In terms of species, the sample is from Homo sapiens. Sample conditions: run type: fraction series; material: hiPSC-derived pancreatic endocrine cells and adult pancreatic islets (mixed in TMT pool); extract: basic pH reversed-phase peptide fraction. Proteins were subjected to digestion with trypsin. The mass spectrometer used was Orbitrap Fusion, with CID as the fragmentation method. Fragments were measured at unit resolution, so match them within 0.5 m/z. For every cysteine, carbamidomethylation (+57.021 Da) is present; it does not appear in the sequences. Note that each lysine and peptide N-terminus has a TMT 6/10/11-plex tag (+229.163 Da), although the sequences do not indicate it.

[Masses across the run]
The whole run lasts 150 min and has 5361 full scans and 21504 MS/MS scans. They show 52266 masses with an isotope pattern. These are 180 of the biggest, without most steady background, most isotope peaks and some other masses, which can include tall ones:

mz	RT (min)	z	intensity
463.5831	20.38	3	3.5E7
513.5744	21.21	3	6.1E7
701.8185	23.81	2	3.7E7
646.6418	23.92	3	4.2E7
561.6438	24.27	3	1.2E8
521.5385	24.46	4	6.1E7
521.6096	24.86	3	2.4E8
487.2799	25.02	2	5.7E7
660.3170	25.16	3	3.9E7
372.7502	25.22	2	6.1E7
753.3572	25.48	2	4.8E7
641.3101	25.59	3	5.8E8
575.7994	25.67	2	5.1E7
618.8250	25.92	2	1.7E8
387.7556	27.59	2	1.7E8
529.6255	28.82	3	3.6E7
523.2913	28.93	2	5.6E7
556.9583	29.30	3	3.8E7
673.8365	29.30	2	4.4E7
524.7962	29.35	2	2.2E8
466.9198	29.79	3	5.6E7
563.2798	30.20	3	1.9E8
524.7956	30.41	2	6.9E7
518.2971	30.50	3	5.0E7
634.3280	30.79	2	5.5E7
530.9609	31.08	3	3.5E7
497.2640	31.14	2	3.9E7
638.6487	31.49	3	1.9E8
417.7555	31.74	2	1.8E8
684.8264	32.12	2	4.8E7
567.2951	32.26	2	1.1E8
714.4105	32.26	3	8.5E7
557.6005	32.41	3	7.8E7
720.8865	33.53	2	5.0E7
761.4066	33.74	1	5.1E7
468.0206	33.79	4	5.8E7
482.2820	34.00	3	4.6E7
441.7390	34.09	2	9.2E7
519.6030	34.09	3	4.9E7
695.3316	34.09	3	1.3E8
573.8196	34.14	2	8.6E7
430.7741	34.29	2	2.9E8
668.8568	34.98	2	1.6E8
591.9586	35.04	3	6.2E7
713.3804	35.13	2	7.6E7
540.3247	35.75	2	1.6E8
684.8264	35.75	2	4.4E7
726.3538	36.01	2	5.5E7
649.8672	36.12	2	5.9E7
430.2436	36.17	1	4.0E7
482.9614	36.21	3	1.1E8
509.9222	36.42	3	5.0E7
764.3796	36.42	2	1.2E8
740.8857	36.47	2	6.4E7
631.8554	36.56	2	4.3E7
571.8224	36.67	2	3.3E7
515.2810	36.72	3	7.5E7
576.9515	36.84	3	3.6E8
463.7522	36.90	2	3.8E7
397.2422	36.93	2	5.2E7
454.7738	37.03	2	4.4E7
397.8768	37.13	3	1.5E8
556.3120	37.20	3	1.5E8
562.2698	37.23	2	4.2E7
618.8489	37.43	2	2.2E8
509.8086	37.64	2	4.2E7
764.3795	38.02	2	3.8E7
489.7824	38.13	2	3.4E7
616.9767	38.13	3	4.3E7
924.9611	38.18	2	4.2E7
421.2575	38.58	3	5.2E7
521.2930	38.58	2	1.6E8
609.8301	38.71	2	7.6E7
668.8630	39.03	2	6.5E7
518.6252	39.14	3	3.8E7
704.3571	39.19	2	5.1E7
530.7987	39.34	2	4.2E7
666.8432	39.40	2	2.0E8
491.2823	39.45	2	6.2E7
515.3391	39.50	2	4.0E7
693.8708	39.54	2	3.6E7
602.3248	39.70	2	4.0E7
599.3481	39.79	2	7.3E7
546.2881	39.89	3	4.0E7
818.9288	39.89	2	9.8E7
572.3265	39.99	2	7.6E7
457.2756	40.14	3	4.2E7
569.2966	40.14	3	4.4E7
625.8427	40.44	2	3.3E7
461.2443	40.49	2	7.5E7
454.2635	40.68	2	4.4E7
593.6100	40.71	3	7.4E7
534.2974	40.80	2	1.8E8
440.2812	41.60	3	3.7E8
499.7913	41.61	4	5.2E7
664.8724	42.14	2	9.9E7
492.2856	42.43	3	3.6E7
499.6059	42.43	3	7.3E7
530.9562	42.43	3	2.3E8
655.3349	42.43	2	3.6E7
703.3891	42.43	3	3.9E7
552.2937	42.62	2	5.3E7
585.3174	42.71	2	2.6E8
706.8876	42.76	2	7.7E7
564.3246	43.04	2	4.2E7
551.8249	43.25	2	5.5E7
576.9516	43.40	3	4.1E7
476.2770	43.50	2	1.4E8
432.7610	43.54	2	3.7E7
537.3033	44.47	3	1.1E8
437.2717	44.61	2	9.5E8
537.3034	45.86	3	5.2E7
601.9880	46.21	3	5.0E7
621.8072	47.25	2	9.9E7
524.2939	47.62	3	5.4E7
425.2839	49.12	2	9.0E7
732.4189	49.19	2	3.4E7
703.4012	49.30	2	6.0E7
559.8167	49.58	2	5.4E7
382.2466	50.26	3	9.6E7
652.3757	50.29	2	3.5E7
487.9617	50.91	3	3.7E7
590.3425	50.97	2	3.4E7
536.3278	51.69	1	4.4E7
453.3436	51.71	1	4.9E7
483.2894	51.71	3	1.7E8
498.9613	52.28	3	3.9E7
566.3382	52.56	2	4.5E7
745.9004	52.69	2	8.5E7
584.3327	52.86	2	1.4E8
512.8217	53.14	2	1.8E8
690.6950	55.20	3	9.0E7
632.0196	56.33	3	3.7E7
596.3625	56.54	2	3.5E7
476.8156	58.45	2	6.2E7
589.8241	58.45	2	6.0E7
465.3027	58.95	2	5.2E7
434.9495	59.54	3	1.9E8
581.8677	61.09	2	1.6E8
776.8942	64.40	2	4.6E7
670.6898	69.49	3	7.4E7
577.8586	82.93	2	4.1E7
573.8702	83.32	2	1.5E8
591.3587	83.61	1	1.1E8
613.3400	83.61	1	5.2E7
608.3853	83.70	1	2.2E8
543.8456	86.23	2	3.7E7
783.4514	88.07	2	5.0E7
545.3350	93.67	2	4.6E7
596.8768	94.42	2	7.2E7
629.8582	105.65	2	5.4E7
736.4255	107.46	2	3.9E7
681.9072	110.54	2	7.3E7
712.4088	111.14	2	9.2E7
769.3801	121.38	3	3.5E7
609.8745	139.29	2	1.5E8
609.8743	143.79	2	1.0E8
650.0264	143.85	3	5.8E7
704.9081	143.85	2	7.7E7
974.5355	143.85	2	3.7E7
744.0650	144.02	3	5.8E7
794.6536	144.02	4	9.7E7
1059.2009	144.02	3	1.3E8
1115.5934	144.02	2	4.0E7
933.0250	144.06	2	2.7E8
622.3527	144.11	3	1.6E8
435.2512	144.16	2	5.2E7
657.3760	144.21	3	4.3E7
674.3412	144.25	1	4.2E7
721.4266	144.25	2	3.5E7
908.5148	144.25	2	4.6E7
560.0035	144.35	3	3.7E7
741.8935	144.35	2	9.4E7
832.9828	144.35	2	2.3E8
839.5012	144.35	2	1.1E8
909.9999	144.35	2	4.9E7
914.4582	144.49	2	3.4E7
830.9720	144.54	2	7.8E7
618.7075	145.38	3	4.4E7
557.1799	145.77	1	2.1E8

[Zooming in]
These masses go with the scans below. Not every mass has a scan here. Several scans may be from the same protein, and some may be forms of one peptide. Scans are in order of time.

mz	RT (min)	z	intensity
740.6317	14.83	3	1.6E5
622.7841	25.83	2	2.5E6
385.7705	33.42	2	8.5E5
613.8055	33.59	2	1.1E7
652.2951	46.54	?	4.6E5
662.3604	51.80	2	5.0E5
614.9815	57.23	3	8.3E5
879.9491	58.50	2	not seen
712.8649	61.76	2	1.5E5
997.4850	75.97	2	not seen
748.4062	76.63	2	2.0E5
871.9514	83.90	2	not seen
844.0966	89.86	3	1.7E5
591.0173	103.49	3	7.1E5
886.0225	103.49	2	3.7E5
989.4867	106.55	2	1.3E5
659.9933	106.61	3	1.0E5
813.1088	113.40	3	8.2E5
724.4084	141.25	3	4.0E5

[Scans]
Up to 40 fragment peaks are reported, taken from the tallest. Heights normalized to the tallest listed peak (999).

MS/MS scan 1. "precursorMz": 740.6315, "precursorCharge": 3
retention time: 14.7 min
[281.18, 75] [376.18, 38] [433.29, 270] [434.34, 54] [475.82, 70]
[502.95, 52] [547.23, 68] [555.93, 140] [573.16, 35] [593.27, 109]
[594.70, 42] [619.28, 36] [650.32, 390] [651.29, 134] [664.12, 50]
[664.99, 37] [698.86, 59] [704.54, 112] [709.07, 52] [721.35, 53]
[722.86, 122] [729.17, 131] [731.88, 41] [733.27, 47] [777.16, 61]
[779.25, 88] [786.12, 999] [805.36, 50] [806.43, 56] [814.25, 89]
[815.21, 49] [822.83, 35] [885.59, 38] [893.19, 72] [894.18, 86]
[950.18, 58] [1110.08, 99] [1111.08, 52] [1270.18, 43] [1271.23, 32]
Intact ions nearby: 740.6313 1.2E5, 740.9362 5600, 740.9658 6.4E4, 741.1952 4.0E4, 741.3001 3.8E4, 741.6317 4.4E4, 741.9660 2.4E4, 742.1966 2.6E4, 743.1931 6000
ID: NNDCCGCCGNEGCGK [very strong]
Source protein: Transmembrane 4 L6 family member 4 (TM4SF4, P48230)
Assignments:
376.18  y1+
433.29  y2+
593.27  y3+
650.32  y4+
779.25  y5+
573.16  b3+
733.27  b4+
721.35  b10++
786.12  b11++
814.25  b12++
894.18  b13++
805.36  b12-H2O++
555.93  y8++ or b7++
1110.08  b7+ or y8+
434.34  y2+ isotope
651.29  y4+ isotope

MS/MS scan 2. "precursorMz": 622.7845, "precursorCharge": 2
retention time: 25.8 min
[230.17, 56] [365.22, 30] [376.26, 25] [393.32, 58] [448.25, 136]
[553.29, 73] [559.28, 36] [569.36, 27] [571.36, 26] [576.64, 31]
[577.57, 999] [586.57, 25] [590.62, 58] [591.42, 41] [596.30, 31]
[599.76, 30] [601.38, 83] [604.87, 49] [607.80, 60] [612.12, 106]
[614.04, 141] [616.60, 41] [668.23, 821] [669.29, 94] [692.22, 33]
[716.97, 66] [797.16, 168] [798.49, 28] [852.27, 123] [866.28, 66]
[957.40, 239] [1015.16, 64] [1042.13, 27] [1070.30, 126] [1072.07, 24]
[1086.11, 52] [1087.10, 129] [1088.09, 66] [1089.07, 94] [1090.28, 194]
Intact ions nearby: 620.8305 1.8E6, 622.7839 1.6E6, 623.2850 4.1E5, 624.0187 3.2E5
ID: YCDECIR [very strong]
Source protein: E3 ubiquitin-protein ligase RBBP6 (RBBP6, Q7Z6E9) (or a close relative)
Assignments:
448.25  y3+
577.57  y4+
692.22  y5+
852.27  y6+
393.32  b1+
553.29  b2+
668.23  b3+
797.16  b4+
957.40  b5+
1070.30  b6+
559.28  y4-H2O+
365.22  a1+
614.04  precursor-H2O++
669.29  b3+ isotope

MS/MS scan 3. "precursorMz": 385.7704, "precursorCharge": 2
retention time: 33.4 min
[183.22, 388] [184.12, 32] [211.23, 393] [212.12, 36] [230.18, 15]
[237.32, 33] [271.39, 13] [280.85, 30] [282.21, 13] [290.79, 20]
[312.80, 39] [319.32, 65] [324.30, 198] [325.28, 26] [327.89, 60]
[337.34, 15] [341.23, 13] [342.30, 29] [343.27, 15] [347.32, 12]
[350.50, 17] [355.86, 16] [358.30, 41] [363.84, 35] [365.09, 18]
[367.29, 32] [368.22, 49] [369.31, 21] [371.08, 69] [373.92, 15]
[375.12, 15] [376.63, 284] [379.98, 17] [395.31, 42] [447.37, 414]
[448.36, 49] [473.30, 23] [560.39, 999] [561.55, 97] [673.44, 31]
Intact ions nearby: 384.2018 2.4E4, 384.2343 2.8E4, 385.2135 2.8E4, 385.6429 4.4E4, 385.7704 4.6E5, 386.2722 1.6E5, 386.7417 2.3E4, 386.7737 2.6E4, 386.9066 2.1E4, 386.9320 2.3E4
ID: no reliable match

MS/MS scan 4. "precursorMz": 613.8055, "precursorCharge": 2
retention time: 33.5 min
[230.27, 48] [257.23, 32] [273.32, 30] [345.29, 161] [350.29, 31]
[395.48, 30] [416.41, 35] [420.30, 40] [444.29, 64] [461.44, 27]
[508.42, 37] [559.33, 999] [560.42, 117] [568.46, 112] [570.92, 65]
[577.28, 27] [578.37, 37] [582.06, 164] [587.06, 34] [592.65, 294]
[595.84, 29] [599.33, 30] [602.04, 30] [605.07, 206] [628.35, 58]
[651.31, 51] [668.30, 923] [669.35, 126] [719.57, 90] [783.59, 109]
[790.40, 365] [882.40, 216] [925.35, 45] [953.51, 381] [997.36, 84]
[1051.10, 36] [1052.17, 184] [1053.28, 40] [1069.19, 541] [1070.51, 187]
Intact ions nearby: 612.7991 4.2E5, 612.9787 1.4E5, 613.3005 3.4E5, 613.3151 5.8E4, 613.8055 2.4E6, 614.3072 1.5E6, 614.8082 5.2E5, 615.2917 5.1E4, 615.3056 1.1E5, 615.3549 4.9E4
ID: DVDCAYVR [very strong]
Assignments:
508.42  y4+
668.30  y5+
783.59  y6+
882.40  y7+
345.29  b1+
444.29  b2+
559.33  b3+
719.57  b4+
790.40  b5+
953.51  b6+
257.23  y2-NH3+
420.30  y3-NH3+
651.31  y5-NH3+
416.41  a2+
605.07  precursor-H2O++
560.42  b3+ isotope
669.35  y5+ isotope

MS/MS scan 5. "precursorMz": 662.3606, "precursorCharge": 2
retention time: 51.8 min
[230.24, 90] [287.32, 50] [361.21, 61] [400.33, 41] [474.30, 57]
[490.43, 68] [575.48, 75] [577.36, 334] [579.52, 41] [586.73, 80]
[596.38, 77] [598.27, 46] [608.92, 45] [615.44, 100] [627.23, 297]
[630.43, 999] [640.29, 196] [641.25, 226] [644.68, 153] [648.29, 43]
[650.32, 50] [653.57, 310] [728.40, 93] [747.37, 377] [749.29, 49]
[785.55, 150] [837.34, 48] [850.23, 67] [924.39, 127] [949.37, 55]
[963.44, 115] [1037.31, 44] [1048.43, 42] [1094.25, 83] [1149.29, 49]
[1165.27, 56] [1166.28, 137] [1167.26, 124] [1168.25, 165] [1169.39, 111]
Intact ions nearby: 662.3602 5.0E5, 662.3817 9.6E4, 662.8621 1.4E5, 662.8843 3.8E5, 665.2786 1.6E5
ID: MLTGDTTVTR [very strong]
Source protein: Phospholipid-transporting ATPase ABCA1 (ABCA1, O95477)
Assignments:
577.36  y5+
749.29  y7+
850.23  y8+
963.44  y9+
361.21  b1+
474.30  b2+
575.48  b3+
747.37  b5+
949.37  b7+
1048.43  b8+
653.57  precursor-H2O++

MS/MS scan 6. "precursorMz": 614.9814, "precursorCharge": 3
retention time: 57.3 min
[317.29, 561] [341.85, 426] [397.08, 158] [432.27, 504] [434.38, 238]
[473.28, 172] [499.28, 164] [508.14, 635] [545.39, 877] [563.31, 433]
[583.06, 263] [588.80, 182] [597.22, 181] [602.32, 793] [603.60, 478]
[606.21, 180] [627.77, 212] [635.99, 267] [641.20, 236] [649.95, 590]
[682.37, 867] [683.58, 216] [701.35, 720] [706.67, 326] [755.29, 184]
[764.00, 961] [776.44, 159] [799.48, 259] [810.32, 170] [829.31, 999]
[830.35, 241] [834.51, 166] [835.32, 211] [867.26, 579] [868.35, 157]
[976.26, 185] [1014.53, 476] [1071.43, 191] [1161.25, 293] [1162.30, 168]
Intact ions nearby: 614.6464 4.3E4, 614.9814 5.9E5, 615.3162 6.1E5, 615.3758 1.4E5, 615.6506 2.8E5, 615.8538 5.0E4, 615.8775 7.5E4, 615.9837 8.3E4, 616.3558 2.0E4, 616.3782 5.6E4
ID: NEEVQFGQHLDAAR [very strong]
Source protein: Ribosomal oxygenase 1 (RIOX1, Q9H6W3)
Assignments:
317.29  y3+
432.27  y4+
545.39  y5+
682.37  y6+
341.85  y6++
810.32  y7+
867.26  y8+
434.38  y8++
1014.53  y9+
508.14  y9++
473.28  b2+
602.32  b3+
701.35  b4+
829.31  b5+
976.26  b6+
649.95  b9++
706.67  b10++
764.00  b11++
799.48  b12++
835.32  b13++
830.35  b5+ isotope
868.35  y8+ isotope

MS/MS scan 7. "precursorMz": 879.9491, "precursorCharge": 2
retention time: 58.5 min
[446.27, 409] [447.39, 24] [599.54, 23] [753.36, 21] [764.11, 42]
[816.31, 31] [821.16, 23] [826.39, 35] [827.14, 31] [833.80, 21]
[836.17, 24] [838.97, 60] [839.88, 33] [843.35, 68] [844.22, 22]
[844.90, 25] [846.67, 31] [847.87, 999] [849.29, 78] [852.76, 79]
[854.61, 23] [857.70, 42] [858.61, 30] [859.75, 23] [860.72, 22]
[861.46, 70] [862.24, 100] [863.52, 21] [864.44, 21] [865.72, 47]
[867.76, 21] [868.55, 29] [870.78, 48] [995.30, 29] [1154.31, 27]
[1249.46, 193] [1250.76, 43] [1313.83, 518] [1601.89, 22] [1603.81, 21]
ID: TDPPIIEGNM[Oxidation]EAAR [strong]
Source protein: Contactin-1 (CNTN1, Q12860)
Assignments:
753.36  b5+
446.27  y4+ or b2+
1313.83  y12+ or b10+

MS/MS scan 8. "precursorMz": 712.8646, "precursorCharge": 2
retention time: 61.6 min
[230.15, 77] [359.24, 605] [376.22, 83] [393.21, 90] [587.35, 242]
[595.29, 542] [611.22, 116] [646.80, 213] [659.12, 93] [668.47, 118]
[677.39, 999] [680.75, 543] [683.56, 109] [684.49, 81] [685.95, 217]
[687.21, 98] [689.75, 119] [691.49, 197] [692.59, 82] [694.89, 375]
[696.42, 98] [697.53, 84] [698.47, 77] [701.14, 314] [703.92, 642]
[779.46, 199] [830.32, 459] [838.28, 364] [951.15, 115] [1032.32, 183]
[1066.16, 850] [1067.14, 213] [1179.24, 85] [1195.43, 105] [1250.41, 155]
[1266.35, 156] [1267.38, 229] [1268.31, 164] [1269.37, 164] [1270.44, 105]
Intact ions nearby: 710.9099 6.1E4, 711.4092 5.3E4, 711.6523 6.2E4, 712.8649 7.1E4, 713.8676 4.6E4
ID: YSN[Deamidated]ENLDLAR [very strong]
Source protein: Lon protease homolog, mitochondrial (LONP1, P36776)
Assignments:
359.24  y3+
587.35  y5+
701.14  y6+
830.32  y7+
1032.32  y9+
393.21  b1+
595.29  b3+
838.28  b5+
951.15  b6+
1066.16  b7+
1179.24  b8+
1250.41  b9+
696.42  a4+
703.92  precursor-H2O++
1067.14  b7+ isotope

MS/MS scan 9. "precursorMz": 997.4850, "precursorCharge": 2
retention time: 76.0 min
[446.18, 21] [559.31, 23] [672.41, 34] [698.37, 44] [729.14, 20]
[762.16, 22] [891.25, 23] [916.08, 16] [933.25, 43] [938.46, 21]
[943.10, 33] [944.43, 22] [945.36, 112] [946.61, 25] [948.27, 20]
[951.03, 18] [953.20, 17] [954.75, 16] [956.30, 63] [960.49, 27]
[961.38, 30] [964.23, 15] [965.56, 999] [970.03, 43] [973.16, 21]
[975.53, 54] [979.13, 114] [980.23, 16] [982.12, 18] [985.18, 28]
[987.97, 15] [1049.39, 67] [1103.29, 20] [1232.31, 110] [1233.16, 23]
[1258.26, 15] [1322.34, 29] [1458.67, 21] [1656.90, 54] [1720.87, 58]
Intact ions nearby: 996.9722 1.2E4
ID: SELLGTDSAEPEM[Oxidation]DVR [very strong]
Source protein: Vesicle transport protein USE1 (USE1, Q9NZ43)
Assignments:
762.16  y6+
891.25  y7+
1049.39  y9+
1322.34  y12+
446.18  b2+
559.31  b3+
672.41  b4+
729.14  b5+
945.36  b7+
1232.31  b10+
1458.67  b12+
1720.87  b14+
944.43  y8-H2O+
1233.16  b10+ isotope

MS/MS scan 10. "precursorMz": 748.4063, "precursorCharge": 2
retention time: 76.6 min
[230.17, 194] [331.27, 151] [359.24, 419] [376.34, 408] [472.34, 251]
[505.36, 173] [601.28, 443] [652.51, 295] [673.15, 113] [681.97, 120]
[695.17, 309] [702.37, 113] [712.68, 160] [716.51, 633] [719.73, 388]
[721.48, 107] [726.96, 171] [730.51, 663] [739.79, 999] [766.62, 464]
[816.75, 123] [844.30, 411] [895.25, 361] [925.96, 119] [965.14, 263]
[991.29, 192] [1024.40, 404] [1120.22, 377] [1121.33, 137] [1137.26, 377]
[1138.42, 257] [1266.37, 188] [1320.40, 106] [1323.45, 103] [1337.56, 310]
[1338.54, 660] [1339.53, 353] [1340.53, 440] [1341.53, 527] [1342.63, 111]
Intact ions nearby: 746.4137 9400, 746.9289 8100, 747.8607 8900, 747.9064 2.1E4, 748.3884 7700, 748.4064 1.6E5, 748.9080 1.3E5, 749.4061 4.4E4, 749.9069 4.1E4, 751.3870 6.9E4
ID: ELEENFEK [very strong]
Source protein: Microtubule-associated tumor suppressor candidate 2 (MTUS2, Q5JR59)
Assignments:
376.34  y1+
505.36  y2+
652.51  y3+
766.62  y4+
895.25  y5+
1024.40  y6+
1137.26  y7+
359.24  b1+
472.34  b2+
601.28  b3+
730.51  b4+
844.30  b5+
991.29  b6+
331.27  a1+
702.37  a4+
739.79  precursor-H2O++
1138.42  y7+ isotope

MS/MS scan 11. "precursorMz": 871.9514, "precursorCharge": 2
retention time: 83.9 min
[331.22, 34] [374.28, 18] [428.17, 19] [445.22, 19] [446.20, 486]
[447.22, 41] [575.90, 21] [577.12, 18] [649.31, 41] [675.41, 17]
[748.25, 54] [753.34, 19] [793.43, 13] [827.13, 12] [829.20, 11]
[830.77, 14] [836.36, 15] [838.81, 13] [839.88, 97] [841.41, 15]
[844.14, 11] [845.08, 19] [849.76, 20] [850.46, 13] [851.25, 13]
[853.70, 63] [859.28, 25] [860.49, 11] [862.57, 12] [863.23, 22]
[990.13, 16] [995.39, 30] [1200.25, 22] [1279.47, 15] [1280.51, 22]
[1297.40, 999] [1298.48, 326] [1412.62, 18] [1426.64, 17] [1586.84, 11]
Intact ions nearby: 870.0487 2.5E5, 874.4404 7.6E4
ID: TDPPIIEGNMEAAR [very strong]
Source protein: Contactin-1 (CNTN1, Q12860)
Assignments:
748.25  y7+
1297.40  y12+
649.31  y12++
331.22  b1+
995.39  b7+
1426.64  b11+
859.28  y8-H2O+
446.20  y4+ or b2+
1298.48  y12+ isotope

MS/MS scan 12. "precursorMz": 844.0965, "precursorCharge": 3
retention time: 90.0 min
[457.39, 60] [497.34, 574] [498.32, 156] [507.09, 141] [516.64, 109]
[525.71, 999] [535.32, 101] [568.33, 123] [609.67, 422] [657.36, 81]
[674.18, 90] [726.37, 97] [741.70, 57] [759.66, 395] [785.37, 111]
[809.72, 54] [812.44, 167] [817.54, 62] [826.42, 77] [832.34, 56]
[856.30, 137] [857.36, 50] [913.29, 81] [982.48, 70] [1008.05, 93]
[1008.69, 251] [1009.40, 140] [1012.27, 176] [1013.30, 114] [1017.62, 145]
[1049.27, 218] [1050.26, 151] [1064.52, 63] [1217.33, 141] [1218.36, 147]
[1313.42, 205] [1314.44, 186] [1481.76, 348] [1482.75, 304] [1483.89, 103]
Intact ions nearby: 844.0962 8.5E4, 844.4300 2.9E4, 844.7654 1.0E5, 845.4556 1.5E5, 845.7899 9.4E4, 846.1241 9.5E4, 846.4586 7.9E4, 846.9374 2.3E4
ID: LGGEAGAAGVGDEPAPPEGTAPGPAR [strong]
Source protein: Protein FAM171A2 (FAM171A2, A8MVW0)
Assignments:
497.34  y5+
568.33  y6+
726.37  y8+
1049.27  y11+
525.71  y11++
1217.33  y13+
609.67  y13++
674.18  y14++
759.66  y16++
809.72  y17++
785.37  b7+
856.30  b8+
913.29  b9+
1012.27  b10+
535.32  b11++
1313.42  b13+
1481.76  b15+
741.70  b15++
982.48  b20++
1017.62  b21++
657.36  b13++ or b5+
498.32  y5+ isotope
857.36  b8+ isotope
1013.30  b10+ isotope
1050.26  y11+ isotope
1314.44  b13+ isotope
1482.75  b15+ isotope

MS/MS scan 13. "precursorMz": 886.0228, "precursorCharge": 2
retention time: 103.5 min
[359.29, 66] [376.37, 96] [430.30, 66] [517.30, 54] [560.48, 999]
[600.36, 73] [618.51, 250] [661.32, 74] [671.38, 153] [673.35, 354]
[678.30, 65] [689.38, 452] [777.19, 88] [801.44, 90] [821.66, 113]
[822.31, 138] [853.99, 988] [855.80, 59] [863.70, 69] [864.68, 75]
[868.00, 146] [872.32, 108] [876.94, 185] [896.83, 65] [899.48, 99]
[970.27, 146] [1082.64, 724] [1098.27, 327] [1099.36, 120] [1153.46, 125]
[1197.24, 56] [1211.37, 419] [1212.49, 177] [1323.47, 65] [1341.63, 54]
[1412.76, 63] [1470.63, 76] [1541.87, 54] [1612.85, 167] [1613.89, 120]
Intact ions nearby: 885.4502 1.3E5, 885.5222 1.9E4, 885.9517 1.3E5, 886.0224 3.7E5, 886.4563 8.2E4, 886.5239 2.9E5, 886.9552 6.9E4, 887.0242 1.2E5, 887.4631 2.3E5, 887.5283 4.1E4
ID: EASTAPLAQIPSK [very strong]
Source protein: Long-chain fatty acid transport protein 1 (SLC27A1, Q6PCB7)
Assignments:
376.37  y1+
560.48  y3+
673.35  y4+
801.44  y5+
872.32  y6+
1082.64  y8+
1153.46  y9+
1341.63  y11+
1412.76  y12+
430.30  b2+
517.30  b3+
618.51  b4+
689.38  b5+
899.48  b7+
970.27  b8+
1098.27  b9+
1211.37  b10+
600.36  b4-H2O+
661.32  a5+
671.38  b5-H2O+ or y11++
876.94  precursor-H2O++
1099.36  b9+ isotope
1212.49  b10+ isotope

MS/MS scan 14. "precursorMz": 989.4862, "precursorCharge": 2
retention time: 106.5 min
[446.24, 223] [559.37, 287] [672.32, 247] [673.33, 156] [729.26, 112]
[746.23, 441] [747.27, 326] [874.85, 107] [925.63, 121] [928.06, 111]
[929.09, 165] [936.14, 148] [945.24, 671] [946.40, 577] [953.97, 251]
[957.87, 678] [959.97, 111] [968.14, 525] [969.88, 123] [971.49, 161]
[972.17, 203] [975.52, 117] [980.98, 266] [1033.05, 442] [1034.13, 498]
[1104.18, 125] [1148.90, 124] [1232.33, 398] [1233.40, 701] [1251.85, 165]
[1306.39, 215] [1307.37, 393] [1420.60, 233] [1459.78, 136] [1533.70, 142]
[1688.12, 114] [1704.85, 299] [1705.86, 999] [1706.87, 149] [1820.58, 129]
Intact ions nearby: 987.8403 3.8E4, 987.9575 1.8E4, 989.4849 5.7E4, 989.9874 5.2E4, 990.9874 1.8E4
Compared with scan 9, the neutral mass is about 16.00 Da lighter. Shared peaks include that scan's b2+, b3+, b4+, b5+, b7+ and b10+. Shifted by that mass: that scan's b14+ to 1704.85, y6+ to 746.23, y9+ to 1033.05, y12+ to 1306.39.
ID: SELLGTDSAEPEMDVR [very strong]
Source protein: Vesicle transport protein USE1 (USE1, Q9NZ43)
Assignments:
746.23  y6+
1033.05  y9+
1306.39  y12+
446.24  b2+
559.37  b3+
672.32  b4+
729.26  b5+
945.24  b7+
1232.33  b10+
1704.85  b14+

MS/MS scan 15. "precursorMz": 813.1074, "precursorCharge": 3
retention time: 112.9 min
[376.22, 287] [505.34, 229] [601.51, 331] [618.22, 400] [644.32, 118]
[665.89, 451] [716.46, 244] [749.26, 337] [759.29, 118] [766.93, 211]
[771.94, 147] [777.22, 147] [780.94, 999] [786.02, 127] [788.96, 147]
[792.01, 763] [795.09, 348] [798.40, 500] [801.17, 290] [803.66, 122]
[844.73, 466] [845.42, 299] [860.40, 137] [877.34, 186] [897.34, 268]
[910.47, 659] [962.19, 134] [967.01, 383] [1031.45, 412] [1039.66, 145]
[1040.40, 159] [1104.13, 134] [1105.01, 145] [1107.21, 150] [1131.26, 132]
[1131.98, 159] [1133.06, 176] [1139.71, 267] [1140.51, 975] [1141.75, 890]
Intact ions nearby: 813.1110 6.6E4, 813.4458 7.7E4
ID: EGVEKAEETEQMIEK [very strong]
Source protein: Synaptic vesicle membrane protein VAT-1 homolog-like (VAT1L, Q9HCJ6)
Assignments:
376.22  y1+
618.22  y3+
749.26  y4+
877.34  y5+
897.34  y11++
962.19  y12++
1040.40  y14++
644.32  b4+
601.51  b7++
665.89  b8++
716.46  b9++
780.94  b10++
844.73  b11++
910.47  b12++
967.01  b13++
1031.45  b14++
860.40  y5-NH3+
771.94  b10-H2O++

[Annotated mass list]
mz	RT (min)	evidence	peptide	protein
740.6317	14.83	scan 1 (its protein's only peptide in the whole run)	NNDCCGCCGNEGCGK	TM4SF4 (rests on one peptide)
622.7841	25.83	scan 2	YCDECIR	RBBP6 (or a close relative)
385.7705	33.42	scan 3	unknown	-
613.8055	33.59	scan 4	DVDCAYVR	-
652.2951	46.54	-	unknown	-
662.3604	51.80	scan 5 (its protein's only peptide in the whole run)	MLTGDTTVTR	ABCA1 (rests on one peptide)
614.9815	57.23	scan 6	NEEVQFGQHLDAAR	RIOX1
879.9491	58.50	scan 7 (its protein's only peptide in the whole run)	TDPPIIEGNM[Oxidation]EAAR	CNTN1 (rests on one peptide)
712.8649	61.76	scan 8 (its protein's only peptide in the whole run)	YSN[Deamidated]ENLDLAR	LONP1 (rests on one peptide)
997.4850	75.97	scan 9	SELLGTDSAEPEM[Oxidation]DVR	USE1
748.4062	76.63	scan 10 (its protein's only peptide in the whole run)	ELEENFEK	MTUS2 (rests on one peptide)
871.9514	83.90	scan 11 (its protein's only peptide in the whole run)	TDPPIIEGNMEAAR	CNTN1 (rests on one peptide)
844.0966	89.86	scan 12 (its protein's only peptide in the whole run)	LGGEAGAAGVGDEPAPPEGTAPGPAR	FAM171A2 (rests on one peptide)
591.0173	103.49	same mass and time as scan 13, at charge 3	EASTAPLAQIPSK	SLC27A1
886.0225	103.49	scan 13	EASTAPLAQIPSK	SLC27A1
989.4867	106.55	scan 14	SELLGTDSAEPEMDVR	USE1
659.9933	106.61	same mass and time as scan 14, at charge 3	SELLGTDSAEPEMDVR	USE1
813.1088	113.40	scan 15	EGVEKAEETEQMIEK	VAT1L
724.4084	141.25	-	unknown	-